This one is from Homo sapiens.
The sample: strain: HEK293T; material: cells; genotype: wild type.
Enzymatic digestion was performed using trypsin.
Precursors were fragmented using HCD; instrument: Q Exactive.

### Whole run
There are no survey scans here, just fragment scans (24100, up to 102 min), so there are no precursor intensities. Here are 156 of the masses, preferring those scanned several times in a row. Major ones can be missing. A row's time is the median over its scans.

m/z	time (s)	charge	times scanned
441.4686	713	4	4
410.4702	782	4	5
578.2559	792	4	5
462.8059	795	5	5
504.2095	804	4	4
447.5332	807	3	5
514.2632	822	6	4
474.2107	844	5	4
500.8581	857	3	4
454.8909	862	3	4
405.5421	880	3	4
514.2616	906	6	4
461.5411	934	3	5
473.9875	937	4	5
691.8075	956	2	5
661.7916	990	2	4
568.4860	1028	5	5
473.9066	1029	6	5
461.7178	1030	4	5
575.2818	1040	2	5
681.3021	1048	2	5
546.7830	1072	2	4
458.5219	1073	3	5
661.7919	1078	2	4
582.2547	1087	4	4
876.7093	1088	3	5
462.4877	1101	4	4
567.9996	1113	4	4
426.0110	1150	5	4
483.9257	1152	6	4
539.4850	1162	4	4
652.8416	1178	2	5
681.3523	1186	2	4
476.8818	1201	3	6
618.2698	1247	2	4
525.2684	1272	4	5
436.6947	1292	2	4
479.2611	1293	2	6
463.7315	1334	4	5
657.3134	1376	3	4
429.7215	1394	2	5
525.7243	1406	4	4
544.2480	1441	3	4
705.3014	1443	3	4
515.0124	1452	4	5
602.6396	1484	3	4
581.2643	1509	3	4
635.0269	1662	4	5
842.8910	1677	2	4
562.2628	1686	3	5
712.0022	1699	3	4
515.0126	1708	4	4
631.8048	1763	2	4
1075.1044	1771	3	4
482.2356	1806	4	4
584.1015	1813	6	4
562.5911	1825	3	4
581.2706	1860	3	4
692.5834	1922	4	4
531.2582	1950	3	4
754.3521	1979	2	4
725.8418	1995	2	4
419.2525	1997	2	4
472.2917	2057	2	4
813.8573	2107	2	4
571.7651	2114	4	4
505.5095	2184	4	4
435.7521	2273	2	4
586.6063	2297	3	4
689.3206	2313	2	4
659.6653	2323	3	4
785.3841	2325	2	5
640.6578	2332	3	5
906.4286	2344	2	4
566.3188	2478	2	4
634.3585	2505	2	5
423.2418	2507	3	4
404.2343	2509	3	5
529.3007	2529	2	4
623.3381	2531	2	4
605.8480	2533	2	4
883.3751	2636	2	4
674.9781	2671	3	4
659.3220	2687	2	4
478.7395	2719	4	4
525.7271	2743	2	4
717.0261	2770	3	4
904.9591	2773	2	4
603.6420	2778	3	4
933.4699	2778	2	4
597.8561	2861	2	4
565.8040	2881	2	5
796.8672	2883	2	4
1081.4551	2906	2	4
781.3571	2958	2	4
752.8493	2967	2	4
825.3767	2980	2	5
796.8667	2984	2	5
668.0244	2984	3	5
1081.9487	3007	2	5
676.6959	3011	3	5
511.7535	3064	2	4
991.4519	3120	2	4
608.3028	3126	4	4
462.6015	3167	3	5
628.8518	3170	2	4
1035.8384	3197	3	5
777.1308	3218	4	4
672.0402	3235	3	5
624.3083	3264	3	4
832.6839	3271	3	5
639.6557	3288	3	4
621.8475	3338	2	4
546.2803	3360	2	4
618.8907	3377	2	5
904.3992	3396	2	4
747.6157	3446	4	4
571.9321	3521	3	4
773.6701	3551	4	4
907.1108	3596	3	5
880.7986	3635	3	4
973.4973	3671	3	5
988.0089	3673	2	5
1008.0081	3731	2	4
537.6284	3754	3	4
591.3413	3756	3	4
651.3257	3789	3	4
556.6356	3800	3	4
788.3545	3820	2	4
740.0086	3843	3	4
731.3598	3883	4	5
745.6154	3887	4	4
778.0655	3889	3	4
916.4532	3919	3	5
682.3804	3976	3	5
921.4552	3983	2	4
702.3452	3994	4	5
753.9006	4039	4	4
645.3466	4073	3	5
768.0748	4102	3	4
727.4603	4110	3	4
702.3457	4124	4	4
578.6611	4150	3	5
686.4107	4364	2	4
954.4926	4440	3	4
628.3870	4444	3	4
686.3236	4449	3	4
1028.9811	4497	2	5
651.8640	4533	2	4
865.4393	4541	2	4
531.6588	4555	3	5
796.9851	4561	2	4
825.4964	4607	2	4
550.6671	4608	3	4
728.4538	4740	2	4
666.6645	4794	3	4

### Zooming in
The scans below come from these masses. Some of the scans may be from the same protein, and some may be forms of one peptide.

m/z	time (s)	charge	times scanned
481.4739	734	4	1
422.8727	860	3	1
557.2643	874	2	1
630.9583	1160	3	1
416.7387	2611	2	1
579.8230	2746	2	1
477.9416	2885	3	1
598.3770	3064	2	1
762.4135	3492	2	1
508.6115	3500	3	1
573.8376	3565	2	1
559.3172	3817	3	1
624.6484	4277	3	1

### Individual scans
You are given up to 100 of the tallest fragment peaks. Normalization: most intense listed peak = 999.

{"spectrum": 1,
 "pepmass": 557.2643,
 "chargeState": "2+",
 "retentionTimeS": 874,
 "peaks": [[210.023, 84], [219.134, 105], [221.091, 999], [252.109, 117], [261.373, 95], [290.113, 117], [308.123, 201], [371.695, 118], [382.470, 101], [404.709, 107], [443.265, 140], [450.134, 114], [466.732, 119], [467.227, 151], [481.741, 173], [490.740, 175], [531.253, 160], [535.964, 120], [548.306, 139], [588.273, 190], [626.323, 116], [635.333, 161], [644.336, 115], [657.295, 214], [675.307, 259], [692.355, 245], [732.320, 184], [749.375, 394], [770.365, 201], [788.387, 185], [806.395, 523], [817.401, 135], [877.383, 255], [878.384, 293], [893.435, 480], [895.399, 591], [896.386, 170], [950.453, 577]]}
Top hit: YGSGGGSKGGSIS
ID confidence: 0.99
Source protein: Keratin, type II cytoskeletal 2 epidermal (KRT2, P35908) (or a close relative), a common contaminant
Peak identities: 219.134 = y2 | 221.091 = b2 | 290.113 = b3-H2O | 308.123 = b3 | 548.306 = y6 | 635.333 = y7 | 692.355 = y8 | 749.375 = y9 | 788.387 = y10-H2O | 806.395 = y10 | 877.383 = b11-H2O | 893.435 = y11 | 895.399 = b11 | 950.453 = y12

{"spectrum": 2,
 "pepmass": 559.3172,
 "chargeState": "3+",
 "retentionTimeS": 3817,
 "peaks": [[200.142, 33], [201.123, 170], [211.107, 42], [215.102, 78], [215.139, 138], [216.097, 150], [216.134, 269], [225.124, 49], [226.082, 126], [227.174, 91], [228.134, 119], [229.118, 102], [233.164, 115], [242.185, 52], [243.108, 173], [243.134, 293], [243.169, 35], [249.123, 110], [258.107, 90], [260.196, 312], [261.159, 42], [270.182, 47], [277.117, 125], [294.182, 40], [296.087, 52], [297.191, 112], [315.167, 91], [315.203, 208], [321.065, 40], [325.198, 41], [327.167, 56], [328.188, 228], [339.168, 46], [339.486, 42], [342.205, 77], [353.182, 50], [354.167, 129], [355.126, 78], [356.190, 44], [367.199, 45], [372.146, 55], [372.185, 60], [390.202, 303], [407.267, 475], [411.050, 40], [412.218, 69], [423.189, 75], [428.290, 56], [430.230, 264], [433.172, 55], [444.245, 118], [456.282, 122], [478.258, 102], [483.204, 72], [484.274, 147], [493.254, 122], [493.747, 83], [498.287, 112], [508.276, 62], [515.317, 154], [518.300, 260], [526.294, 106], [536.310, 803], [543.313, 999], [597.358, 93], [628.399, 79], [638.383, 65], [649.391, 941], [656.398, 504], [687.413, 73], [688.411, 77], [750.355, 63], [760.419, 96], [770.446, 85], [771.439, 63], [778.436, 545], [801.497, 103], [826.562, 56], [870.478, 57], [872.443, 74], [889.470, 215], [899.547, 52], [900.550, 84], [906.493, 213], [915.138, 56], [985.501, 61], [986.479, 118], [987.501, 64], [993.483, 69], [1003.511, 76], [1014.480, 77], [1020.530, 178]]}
Top hit: SKVDLLNQEIEFLK
ID confidence: 0.99
Source protein: Keratin, type II cytoskeletal 2 epidermal (KRT2, P35908) (or a close relative), a common contaminant
Peak identities: 201.123 = int. DL-CO | 215.102 = int. VD | 215.139 = int. EI-CO | 216.134 = b2 | 225.124 = int. EI-H2O | 227.174 = int. LL | 228.134 = int. LN | 229.118 = int. DL | 233.164 = int. FL-CO | 242.185 = y2-H2O | 243.108 = int. NQ | 243.134 = int. EI | 243.169 = y2-NH3 | 249.123 = int. EF-CO | 258.107 = int. QE | 260.196 = y2 | 261.159 = int. FL | 277.117 = int. EF | 297.191 = b3-H2O | 315.203 = b3 | 325.198 = y5^2 | 328.188 = int. VDL | 342.205 = int. DLL | 356.190 = int. LNQ | 390.202 = int. IEF | 407.267 = y3 | 412.218 = b4-H2O | 430.230 = b4 | 456.282 = int. KVDL | 515.317 = a5 | 518.300 = y4-H2O | 526.294 = b5-NH3 | 536.310 = y4 | 543.313 = b5 | 628.399 = a6 | 638.383 = b6-H2O | 649.391 = y5 | 656.398 = b6 | 760.419 = y6-H2O | 770.446 = b7 | 778.436 = y6 | 889.470 = y7-NH3 | 906.493 = y7 | 1003.511 = y8-NH3 | 1020.530 = y8

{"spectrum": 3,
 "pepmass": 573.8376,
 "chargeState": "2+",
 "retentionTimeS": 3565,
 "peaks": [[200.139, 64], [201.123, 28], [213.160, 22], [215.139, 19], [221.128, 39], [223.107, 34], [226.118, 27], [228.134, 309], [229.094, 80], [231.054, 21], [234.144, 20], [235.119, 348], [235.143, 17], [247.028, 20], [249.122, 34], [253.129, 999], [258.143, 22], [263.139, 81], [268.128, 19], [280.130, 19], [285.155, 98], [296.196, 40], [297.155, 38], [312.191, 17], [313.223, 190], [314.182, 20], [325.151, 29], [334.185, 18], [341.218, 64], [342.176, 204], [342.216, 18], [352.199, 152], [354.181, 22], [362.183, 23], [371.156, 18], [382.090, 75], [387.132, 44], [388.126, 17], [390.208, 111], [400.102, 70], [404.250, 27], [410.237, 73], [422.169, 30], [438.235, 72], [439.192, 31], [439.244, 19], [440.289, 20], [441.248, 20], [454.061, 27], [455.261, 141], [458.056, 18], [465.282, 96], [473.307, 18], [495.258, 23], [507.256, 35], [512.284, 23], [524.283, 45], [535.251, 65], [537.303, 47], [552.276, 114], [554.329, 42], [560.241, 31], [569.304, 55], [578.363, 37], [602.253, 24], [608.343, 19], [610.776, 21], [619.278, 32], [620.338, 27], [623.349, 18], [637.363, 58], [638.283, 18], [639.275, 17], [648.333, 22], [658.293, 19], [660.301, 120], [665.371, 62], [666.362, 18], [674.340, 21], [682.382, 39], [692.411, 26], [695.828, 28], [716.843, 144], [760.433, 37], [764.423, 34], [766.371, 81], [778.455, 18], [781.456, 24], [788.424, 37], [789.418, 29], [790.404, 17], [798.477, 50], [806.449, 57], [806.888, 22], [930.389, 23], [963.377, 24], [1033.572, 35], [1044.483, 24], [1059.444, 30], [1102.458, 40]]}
Top hit: LGGINNILVPH
ID confidence: 0.99
Source protein: Protein argonaute-1 (AGO1, Q9UL18) (or a close relative)
Peak identities: 200.139 = a3 | 213.160 = int. LV | 228.134 = b3 | 229.094 = int. NN | 235.119 = y2-H2O | 253.129 = y2 | 285.155 = int. GIN | 313.223 = a4 | 334.185 = y3-H2O | 341.218 = b4 | 342.176 = int. INN | 352.199 = y3 | 438.235 = b5-NH3 | 440.289 = int. NILV | 455.261 = b5 | 465.282 = y4 | 552.276 = b6-NH3 | 569.304 = b6 | 578.363 = y5 | 682.382 = b7 | 692.411 = y6 | 778.455 = b8-NH3 | 789.418 = y7-NH3 | 806.449 = y7 | 1033.572 = y10

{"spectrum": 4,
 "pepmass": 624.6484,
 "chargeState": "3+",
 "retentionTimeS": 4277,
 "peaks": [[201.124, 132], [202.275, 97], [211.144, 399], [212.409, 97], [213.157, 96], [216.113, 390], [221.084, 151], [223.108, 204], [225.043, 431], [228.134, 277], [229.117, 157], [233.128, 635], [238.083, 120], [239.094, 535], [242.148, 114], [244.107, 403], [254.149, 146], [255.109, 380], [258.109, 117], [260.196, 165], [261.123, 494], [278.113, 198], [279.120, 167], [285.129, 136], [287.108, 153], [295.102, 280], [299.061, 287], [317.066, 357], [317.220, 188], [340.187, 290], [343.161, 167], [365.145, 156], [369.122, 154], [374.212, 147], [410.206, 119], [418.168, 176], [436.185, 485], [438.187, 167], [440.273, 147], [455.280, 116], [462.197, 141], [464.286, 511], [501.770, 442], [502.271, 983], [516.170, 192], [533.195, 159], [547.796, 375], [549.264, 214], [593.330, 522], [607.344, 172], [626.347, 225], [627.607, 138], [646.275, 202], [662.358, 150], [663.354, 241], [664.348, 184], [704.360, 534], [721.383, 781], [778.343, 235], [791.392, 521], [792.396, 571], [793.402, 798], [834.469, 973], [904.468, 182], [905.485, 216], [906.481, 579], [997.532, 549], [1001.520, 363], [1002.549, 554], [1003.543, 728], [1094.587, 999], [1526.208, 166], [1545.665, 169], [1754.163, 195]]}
Top hit: NASYNLDPYIQEFGIK
ID confidence: 0.99
Source protein: Protein argonaute-1 (AGO1, Q9UL18)
Peak identities: 255.109 = b3-H2O | 260.196 = y2 | 317.220 = y3 | 343.161 = int. NLD | 365.145 = int. SYN | 418.168 = b4-H2O | 436.185 = b4 | 462.197 = int. QEFG | 464.286 = y4 | 533.195 = b5-NH3 | 547.796 = y9^2 | 593.330 = y5 | 646.275 = b6-NH3 | 704.360 = y6-NH3 | 721.383 = y6 | 778.343 = b7 | 791.392 = y13-H2O^2 | 834.469 = y7 | 997.532 = y8 | 1094.587 = y9

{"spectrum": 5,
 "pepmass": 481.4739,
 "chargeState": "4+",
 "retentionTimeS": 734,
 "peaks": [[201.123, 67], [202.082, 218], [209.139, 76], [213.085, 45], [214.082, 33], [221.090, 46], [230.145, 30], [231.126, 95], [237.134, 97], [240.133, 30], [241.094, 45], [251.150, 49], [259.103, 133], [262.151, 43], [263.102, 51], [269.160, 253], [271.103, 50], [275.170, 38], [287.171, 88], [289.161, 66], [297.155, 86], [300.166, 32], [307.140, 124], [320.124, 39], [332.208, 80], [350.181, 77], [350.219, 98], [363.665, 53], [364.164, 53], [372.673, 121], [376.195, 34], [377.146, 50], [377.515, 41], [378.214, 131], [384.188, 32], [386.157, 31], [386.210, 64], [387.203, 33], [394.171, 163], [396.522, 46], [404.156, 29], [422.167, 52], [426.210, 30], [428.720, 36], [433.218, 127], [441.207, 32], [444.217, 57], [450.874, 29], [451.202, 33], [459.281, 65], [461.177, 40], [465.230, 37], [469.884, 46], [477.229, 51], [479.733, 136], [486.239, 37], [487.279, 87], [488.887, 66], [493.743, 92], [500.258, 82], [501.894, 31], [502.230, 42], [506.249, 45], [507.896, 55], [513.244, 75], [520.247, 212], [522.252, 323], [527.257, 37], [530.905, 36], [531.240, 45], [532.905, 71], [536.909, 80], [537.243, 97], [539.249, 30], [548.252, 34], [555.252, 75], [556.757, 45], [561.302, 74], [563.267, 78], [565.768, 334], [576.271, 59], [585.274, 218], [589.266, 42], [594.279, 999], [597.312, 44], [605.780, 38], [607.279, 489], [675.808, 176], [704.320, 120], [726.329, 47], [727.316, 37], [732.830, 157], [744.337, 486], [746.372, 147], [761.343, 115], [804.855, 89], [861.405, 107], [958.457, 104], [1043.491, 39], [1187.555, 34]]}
Top hit: GGSISGGGYGSGGGKHSSGGGSR
ID confidence: 0.99
Source protein: Keratin, type II cytoskeletal 2 epidermal (KRT2, P35908) (or a close relative), a common contaminant
Peak identities: 201.123 = int. SI | 202.082 = b3 | 221.090 = int. GY | 259.103 = int. SGGG | 262.151 = y2 | 297.155 = b4-H2O | 300.166 = int. GGGK | 363.665 = y8-H2O^2 | 364.164 = y8-NH3^2 | 372.673 = y8^2 | 376.195 = y4 | 377.515 = y13^3 | 384.188 = b5-H2O | 396.522 = y14^3 | 433.218 = y5 | 441.207 = b6-H2O | 450.874 = y15^3 | 465.230 = y10^2 | 469.884 = y16^3 | 488.887 = y17^3 | 493.743 = y11^2 | 502.230 = y6-H2O | 507.896 = y18^3 | 513.244 = y12-H2O^2 | 520.247 = y6 | 522.252 = y12^2 | 536.909 = y19^3 | 537.243 = y19^3 13C | 555.252 = b8-H2O | 556.757 = y13-H2O^2 | 565.768 = y13^2 | 585.274 = y14-H2O^2 | 589.266 = y7-H2O | 594.279 = y14^2 | 607.279 = y7 | 675.808 = y15^2 | 704.320 = y16^2 | 726.329 = y8-H2O | 727.316 = y8-NH3 | 732.830 = y17^2 | 744.337 = y8 | 761.343 = y18^2 | 804.855 = y19^2 | 861.405 = y20^2 | 1043.491 = y12 | 1187.555 = y14

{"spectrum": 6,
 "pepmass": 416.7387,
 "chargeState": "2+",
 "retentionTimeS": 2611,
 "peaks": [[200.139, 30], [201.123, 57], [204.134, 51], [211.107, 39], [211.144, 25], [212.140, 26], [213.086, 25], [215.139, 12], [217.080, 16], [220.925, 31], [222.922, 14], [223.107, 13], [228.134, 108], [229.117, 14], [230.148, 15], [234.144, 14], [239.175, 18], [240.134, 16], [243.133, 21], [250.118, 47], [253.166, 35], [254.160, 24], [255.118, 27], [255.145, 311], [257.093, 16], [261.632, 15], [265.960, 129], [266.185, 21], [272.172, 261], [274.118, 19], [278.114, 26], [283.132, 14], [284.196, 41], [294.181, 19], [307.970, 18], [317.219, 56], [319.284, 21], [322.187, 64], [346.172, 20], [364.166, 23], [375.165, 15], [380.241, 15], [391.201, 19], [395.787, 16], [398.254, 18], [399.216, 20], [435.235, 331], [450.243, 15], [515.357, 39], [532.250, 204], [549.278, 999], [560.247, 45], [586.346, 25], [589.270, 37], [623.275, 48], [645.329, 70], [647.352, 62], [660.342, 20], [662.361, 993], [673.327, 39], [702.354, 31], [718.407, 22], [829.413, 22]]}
Top hit: GLLNYPR
ID confidence: 0.98
Source protein: Malonyl-CoA-acyl carrier protein transacylase, mitochondrial (MCAT, Q8IVS2)
Peak identities: 200.139 = int. LN-CO | 228.134 = int. LN | 250.118 = int. NY-CO | 254.160 = y2-H2O | 255.145 = y2-NH3 | 266.185 = b3-H2O | 272.172 = y2 | 278.114 = int. NY | 284.196 = b3 | 375.165 = int. NYP | 435.235 = y3 | 532.250 = y4-NH3 | 549.278 = y4 | 645.329 = y5-NH3 | 662.361 = y5

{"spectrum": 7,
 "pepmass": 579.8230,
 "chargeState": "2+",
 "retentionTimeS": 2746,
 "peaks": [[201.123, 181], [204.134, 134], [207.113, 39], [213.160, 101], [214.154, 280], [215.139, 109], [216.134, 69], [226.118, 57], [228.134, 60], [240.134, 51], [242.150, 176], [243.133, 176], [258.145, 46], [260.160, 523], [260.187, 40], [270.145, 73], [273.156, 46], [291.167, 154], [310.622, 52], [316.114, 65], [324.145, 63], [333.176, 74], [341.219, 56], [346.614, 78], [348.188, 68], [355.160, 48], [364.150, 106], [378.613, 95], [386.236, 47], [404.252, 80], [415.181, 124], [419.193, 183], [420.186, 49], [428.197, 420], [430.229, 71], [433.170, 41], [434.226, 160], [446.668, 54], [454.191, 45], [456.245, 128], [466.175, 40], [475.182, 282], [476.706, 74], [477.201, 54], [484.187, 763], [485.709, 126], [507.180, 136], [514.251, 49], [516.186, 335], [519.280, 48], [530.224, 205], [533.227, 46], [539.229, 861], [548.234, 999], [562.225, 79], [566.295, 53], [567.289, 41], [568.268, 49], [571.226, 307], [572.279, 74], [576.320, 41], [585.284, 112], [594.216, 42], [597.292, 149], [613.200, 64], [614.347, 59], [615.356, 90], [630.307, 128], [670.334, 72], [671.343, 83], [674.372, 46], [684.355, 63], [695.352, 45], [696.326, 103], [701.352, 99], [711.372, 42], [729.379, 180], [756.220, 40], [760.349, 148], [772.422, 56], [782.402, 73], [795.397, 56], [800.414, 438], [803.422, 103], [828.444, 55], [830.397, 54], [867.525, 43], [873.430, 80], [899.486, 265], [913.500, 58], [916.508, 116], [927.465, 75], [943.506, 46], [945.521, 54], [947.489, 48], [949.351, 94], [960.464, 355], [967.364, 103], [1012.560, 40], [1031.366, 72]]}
Top hit: SKVDEAVAVLQ
ID confidence: 0.99
Source protein: Polyadenylate-binding protein 1 (PABPC1, P11940) (or a close relative)
Peak identities: 216.134 = b2 | 242.150 = y2-H2O | 243.133 = y2-NH3 | 260.160 = y2 | 341.219 = y3-H2O | 430.229 = b4 | 630.307 = b6 | 711.372 = b7-H2O | 729.379 = b7 | 772.422 = a8 | 782.402 = b8-H2O | 800.414 = b8 | 899.486 = b9 | 943.506 = y9 | 1012.560 = b10

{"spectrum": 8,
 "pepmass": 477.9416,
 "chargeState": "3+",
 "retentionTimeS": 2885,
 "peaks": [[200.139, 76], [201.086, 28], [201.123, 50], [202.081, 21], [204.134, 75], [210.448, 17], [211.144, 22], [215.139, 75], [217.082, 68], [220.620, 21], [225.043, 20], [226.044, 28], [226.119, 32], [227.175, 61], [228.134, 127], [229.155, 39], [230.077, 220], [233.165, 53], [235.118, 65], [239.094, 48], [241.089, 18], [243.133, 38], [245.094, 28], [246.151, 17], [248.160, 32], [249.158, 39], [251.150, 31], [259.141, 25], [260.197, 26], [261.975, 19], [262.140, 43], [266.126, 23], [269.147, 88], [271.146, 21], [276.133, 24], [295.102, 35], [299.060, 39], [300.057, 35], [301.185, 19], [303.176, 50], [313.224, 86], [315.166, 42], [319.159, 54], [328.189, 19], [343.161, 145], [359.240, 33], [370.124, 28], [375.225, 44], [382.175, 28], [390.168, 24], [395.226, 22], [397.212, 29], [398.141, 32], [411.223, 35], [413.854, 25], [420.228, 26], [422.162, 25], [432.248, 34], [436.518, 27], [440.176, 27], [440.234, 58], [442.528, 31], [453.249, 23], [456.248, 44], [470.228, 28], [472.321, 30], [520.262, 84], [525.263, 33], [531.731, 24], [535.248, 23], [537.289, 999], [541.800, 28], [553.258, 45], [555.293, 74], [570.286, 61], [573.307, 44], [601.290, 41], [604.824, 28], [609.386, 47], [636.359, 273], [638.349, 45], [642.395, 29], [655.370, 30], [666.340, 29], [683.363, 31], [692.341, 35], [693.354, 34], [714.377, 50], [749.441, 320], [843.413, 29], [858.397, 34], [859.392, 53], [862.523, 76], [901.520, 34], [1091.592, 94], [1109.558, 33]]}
Top hit: LGGIN(+0.98)NILVPHQR
ID confidence: 0.75
Runners-up: LGGINN(+0.98)ILVPHQR [0.20]
The site of the modification is ambiguous.
Source protein: Protein argonaute-1 (AGO1, Q9UL18) (or a close relative)
Peak identities, taking the likeliest candidate: 200.139 = a3 | 202.081 = int. N(+0.98)N-CO | 220.620 = y3^2 | 227.175 = int. IL | 228.134 = b3 | 230.077 = int. N(+0.98)N | 235.118 = int. PH | 266.126 = int. HQ | 269.147 = y4^2 | 303.176 = y2 | 343.161 = int. IN(+0.98)N | 375.225 = y6^2 | 440.234 = y3 | 456.248 = b5 | 520.262 = y4-NH3 | 537.289 = y4 | 553.258 = b6-NH3 | 570.286 = b6 | 636.359 = y5 | 666.340 = b7-NH3 | 683.363 = b7 | 749.441 = y6 | 862.523 = y7 | 1091.592 = y9

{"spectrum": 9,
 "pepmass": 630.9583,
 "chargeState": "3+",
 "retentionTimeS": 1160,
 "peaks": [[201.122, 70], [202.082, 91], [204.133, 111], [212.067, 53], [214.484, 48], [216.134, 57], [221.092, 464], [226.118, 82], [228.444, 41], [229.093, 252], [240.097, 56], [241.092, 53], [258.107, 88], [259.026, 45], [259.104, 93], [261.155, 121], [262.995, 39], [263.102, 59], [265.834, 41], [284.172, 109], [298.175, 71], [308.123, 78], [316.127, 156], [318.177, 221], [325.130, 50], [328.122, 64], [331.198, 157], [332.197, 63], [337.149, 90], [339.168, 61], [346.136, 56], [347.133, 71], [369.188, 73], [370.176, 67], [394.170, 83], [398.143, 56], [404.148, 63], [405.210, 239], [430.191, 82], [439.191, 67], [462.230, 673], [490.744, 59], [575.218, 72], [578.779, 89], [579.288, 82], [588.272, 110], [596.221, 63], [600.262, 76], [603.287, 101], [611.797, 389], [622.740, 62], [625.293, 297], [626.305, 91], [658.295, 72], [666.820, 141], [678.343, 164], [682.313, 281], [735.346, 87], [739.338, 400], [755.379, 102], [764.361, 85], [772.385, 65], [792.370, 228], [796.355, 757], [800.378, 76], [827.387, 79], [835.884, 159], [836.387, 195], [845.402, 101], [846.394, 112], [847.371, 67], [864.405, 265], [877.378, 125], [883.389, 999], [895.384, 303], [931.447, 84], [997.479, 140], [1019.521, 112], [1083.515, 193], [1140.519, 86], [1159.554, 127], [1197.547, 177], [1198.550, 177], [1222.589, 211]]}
Relative to scan 1, this peptide measures about 777.34 Da heavier. The peaks in common include that scan's b2, b3 and b11.
Top hit: YGSGGGSKGGSISGGGYGSGGGK
ID confidence: 0.99
Source protein: Keratin, type II cytoskeletal 2 epidermal (KRT2, P35908) (or a close relative), a common contaminant
Peak identities: 201.122 = int. SI | 202.082 = int. GSG | 204.133 = y2 | 216.134 = int. SK | 221.092 = b2 | 259.104 = int. GSGG | 261.155 = y3 | 308.123 = b3 | 318.177 = y4 | 347.133 = b4-H2O | 370.176 = y9^2 | 404.148 = b5-H2O | 405.210 = y5 | 439.191 = b11-H2O^2 | 462.230 = y6 | 625.293 = y7 | 682.313 = y8 | 735.346 = y18^2 | 739.338 = y9 | 792.370 = y20^2 | 796.355 = y10 | 827.387 = y21-NH3^2 | 835.884 = y21^2 | 836.387 = y21^2 13C | 864.405 = y22^2 | 877.378 = b11-H2O | 883.389 = y11 | 895.384 = b11 | 1083.515 = y13 | 1140.519 = y14 | 1197.547 = y15 | 1198.550 = y15 13C

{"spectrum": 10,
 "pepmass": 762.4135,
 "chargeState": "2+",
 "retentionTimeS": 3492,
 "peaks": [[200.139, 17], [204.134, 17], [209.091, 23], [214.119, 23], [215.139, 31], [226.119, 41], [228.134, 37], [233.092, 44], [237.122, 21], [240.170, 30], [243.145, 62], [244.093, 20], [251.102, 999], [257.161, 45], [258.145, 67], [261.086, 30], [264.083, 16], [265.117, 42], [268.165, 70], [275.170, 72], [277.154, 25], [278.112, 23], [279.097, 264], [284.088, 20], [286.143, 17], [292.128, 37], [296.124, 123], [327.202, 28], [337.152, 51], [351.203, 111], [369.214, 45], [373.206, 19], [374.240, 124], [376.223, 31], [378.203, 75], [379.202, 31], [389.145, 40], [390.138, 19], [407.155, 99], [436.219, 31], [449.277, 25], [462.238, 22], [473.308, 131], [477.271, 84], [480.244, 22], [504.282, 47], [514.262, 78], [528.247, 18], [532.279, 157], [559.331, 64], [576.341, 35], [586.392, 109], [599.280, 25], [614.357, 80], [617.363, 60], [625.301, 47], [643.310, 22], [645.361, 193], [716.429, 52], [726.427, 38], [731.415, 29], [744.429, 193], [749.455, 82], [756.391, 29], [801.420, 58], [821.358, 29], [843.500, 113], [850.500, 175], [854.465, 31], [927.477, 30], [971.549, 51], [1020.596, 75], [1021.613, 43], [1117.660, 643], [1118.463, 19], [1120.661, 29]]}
Top hit: DYQPGITYIVVQK
ID confidence: 0.99
Source protein: Protein argonaute-1 (AGO1, Q9UL18) (or a close relative)
Peak identities: 200.139 = int. VQ-CO | 215.139 = int. IT | 226.119 = int. QP | 228.134 = int. VQ | 237.122 = int. TY-CO | 251.102 = a2 | 257.161 = y2-H2O | 258.145 = y2-NH3 | 261.086 = b2-H2O | 265.117 = int. TY | 268.165 = int. PGI | 275.170 = y2 | 277.154 = int. YI | 279.097 = b2 | 292.128 = int. YQ | 327.202 = int. VVQ | 369.214 = int. PGIT | 374.240 = y3 | 376.223 = int. YIV | 378.203 = int. ITY | 389.145 = b3-H2O | 407.155 = b3 | 473.308 = y4 | 477.271 = int. TYIV | 532.279 = int. PGITY | 559.331 = y10^2 | 586.392 = y5 | 614.357 = y11-H2O^2 | 645.361 = int. PGITYI | 749.455 = y6 | 850.500 = y7 | 1020.596 = y9 | 1117.660 = y10

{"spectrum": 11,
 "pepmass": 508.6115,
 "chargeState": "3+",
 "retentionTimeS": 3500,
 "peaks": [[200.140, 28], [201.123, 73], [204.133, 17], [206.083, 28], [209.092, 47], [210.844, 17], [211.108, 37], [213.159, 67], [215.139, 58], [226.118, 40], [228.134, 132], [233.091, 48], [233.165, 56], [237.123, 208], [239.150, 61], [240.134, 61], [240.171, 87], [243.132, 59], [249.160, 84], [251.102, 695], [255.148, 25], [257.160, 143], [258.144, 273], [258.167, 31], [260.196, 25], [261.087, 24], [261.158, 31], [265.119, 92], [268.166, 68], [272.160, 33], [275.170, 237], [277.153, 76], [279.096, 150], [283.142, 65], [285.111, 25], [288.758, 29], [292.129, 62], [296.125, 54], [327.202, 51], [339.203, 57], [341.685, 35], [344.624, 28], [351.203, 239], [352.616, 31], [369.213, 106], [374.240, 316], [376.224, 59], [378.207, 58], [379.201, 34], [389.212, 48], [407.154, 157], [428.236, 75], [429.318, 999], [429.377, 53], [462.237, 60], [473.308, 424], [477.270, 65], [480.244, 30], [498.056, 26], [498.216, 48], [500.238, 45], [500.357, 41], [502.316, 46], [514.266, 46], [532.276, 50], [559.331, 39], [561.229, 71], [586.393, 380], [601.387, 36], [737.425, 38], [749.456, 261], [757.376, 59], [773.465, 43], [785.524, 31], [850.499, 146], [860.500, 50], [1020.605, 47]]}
The same neutral mass as scan 10, in a different charge state and at about the same time. The peaks in common include scan 10's y2, y3, y4, y5, y6, y7, y9 and y10^2.
Top hit: DYQPGITYIVVQK
ID confidence: 0.99
Source protein: Protein argonaute-1 (AGO1, Q9UL18) (or a close relative)
Peak identities: 200.140 = int. VQ-CO | 213.159 = int. IV | 215.139 = int. IT | 226.118 = int. QP | 228.134 = int. VQ | 237.123 = int. TY-CO | 249.160 = int. YI-CO | 251.102 = a2 | 257.160 = y2-H2O | 258.144 = y2-NH3 | 261.087 = b2-H2O | 265.119 = int. TY | 268.166 = int. PGI | 272.160 = int. GIT | 275.170 = y2 | 277.153 = int. YI | 279.096 = b2 | 292.129 = int. YQ | 327.202 = int. VVQ | 369.213 = int. PGIT | 374.240 = y3 | 376.224 = int. YIV | 407.154 = b3 | 473.308 = y4 | 477.270 = int. TYIV | 532.276 = int. PGITY | 559.331 = y10^2 | 561.229 = b5 | 586.393 = y5 | 749.456 = y6 | 850.499 = y7 | 1020.605 = y9

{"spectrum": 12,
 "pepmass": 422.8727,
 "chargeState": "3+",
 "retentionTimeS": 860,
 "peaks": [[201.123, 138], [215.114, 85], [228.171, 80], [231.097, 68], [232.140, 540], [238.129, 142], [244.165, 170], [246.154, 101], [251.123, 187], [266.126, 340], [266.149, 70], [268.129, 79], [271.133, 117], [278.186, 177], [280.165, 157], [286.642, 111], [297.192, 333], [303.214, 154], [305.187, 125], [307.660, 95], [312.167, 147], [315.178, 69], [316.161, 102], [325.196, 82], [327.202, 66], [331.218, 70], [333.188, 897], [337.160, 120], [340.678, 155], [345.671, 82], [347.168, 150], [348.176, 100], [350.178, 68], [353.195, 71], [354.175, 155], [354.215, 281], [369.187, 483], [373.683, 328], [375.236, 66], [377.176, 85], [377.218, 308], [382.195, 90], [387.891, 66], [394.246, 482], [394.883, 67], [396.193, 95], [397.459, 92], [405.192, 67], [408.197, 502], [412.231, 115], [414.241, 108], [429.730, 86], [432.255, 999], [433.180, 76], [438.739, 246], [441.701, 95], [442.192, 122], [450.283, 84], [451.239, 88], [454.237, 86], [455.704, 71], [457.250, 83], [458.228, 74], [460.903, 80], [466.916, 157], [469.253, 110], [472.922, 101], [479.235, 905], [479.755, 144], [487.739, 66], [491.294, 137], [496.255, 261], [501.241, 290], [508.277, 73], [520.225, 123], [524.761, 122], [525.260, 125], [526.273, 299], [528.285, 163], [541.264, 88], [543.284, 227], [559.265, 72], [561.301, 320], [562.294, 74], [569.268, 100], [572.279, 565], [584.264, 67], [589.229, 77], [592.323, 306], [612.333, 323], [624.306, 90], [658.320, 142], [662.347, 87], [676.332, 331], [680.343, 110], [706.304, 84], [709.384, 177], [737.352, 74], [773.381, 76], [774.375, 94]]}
Top hit: VKDDM(+15.99)TEVTGR
ID confidence: 0.99
Source protein: Protein argonaute-1 (AGO1, Q9UL18)
Peak identities: 215.114 = y2-NH3 | 228.171 = b2 | 232.140 = y2 | 315.178 = y3-H2O | 316.161 = y3-NH3 | 333.188 = y3 | 396.193 = y7-H2O^2 | 405.192 = y7^2 | 414.241 = y4-H2O | 432.255 = y4 | 458.228 = b4 | 520.225 = y9^2 | 541.264 = b5-CH4SO | 543.284 = y5-H2O | 561.301 = y5 | 584.264 = y10^2 | 662.347 = y6 | 706.304 = b6
Probable co-eluting peptide: KAPPPPPTSM(+15.99)PK, 3+, precursor 421.90. Ions: 244.165 = y2 | 297.192 = b3 | 394.246 = b4 | 491.294 = b5 | 676.332 = y6 | 773.381 = y7

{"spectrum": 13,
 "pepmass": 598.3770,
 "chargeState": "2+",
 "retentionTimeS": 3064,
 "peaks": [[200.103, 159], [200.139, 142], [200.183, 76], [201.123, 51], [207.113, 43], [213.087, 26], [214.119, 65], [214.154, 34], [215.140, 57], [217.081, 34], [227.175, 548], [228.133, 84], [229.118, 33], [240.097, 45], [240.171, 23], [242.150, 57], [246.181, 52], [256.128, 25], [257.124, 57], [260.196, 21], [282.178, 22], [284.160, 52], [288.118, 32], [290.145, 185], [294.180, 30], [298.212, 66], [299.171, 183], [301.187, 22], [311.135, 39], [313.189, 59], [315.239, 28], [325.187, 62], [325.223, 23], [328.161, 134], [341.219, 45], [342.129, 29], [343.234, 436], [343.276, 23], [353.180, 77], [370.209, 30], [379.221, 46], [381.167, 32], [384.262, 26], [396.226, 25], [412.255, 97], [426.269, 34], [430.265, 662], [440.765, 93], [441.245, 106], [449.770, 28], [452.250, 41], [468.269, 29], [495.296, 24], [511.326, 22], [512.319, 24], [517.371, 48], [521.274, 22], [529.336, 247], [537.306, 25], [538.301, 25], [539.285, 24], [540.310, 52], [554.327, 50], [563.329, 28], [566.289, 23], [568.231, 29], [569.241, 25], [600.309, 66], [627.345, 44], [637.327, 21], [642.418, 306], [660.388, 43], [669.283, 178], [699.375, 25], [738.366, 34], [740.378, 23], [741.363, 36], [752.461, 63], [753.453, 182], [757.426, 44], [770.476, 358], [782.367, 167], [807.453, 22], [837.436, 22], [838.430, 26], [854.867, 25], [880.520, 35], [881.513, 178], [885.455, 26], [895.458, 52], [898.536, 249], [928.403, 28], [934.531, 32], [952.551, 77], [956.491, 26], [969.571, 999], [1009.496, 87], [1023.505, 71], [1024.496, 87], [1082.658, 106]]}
Top hit: LLAQQLVSPVK
ID confidence: 0.99
Source protein: Malonyl-CoA-acyl carrier protein transacylase, mitochondrial (MCAT, Q8IVS2)
Peak identities: 200.103 = int. AQ | 214.154 = int. QL-CO | 227.175 = b2 | 242.150 = int. QL | 246.181 = y2 | 257.124 = int. QQ | 284.160 = int. VSP | 298.212 = b3 | 313.189 = int. LAQ | 325.223 = y3-H2O | 328.161 = int. AQQ | 341.219 = int. QLV | 343.234 = y3 | 370.209 = int. QQL | 412.255 = y4-H2O | 426.269 = b4 | 430.265 = y4 | 440.765 = y8-H2O^2 | 441.245 = int. LAQQ | 449.770 = y8^2 | 511.326 = y5-H2O | 529.336 = y5 | 537.306 = b5-NH3 | 554.327 = b5 | 642.418 = y6 | 752.461 = y7-H2O | 753.453 = y7-NH3 | 770.476 = y7 | 880.520 = y8-H2O | 881.513 = y8-NH3 | 898.536 = y8 | 952.551 = y9-NH3 | 969.571 = y9 | 1082.658 = y10

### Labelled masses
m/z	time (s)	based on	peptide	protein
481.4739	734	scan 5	GGSISGGGYGSGGGKHSSGGGSR	KRT2 (or a close relative), a contaminant
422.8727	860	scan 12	VKDDM(+15.99)TEVTGR	AGO1
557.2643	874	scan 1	YGSGGGSKGGSIS	KRT2 (or a close relative), a contaminant
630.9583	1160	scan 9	YGSGGGSKGGSISGGGYGSGGGK	KRT2 (or a close relative), a contaminant
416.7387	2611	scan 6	GLLNYPR	MCAT
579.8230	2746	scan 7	SKVDEAVAVLQ	PABPC1 (or a close relative)
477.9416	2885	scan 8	LGGIN(+0.98)NILVPHQR (site uncertain)	AGO1 (or a close relative)
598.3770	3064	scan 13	LLAQQLVSPVK	MCAT
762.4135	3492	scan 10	DYQPGITYIVVQK	AGO1 (or a close relative)
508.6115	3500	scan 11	DYQPGITYIVVQK	AGO1 (or a close relative)
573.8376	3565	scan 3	LGGINNILVPH	AGO1 (or a close relative)
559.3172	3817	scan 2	SKVDLLNQEIEFLK	KRT2 (or a close relative), a contaminant
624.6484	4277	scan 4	NASYNLDPYIQEFGIK	AGO1

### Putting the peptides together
- Scans 1, 2, 5 and 9: 4 peptides of Keratin, type II cytoskeletal 2 epidermal (KRT2, P35908), a common contaminant. These scans cover residues 301-314 and 573-603 of its 639 residues.
- Scans 3, 4, 8, 10, 11 and 12: 5 peptides of Protein argonaute-1 (AGO1, Q9UL18). These scans cover residues 383-409, 569-581 and 695-707 of its 857 residues. 3 of the peptides could also come from a close relative.
- Scans 6 and 13: 2 peptides of Malonyl-CoA-acyl carrier protein transacylase, mitochondrial (MCAT, Q8IVS2). These scans cover residues 80-86 and 315-325 of its 390 residues.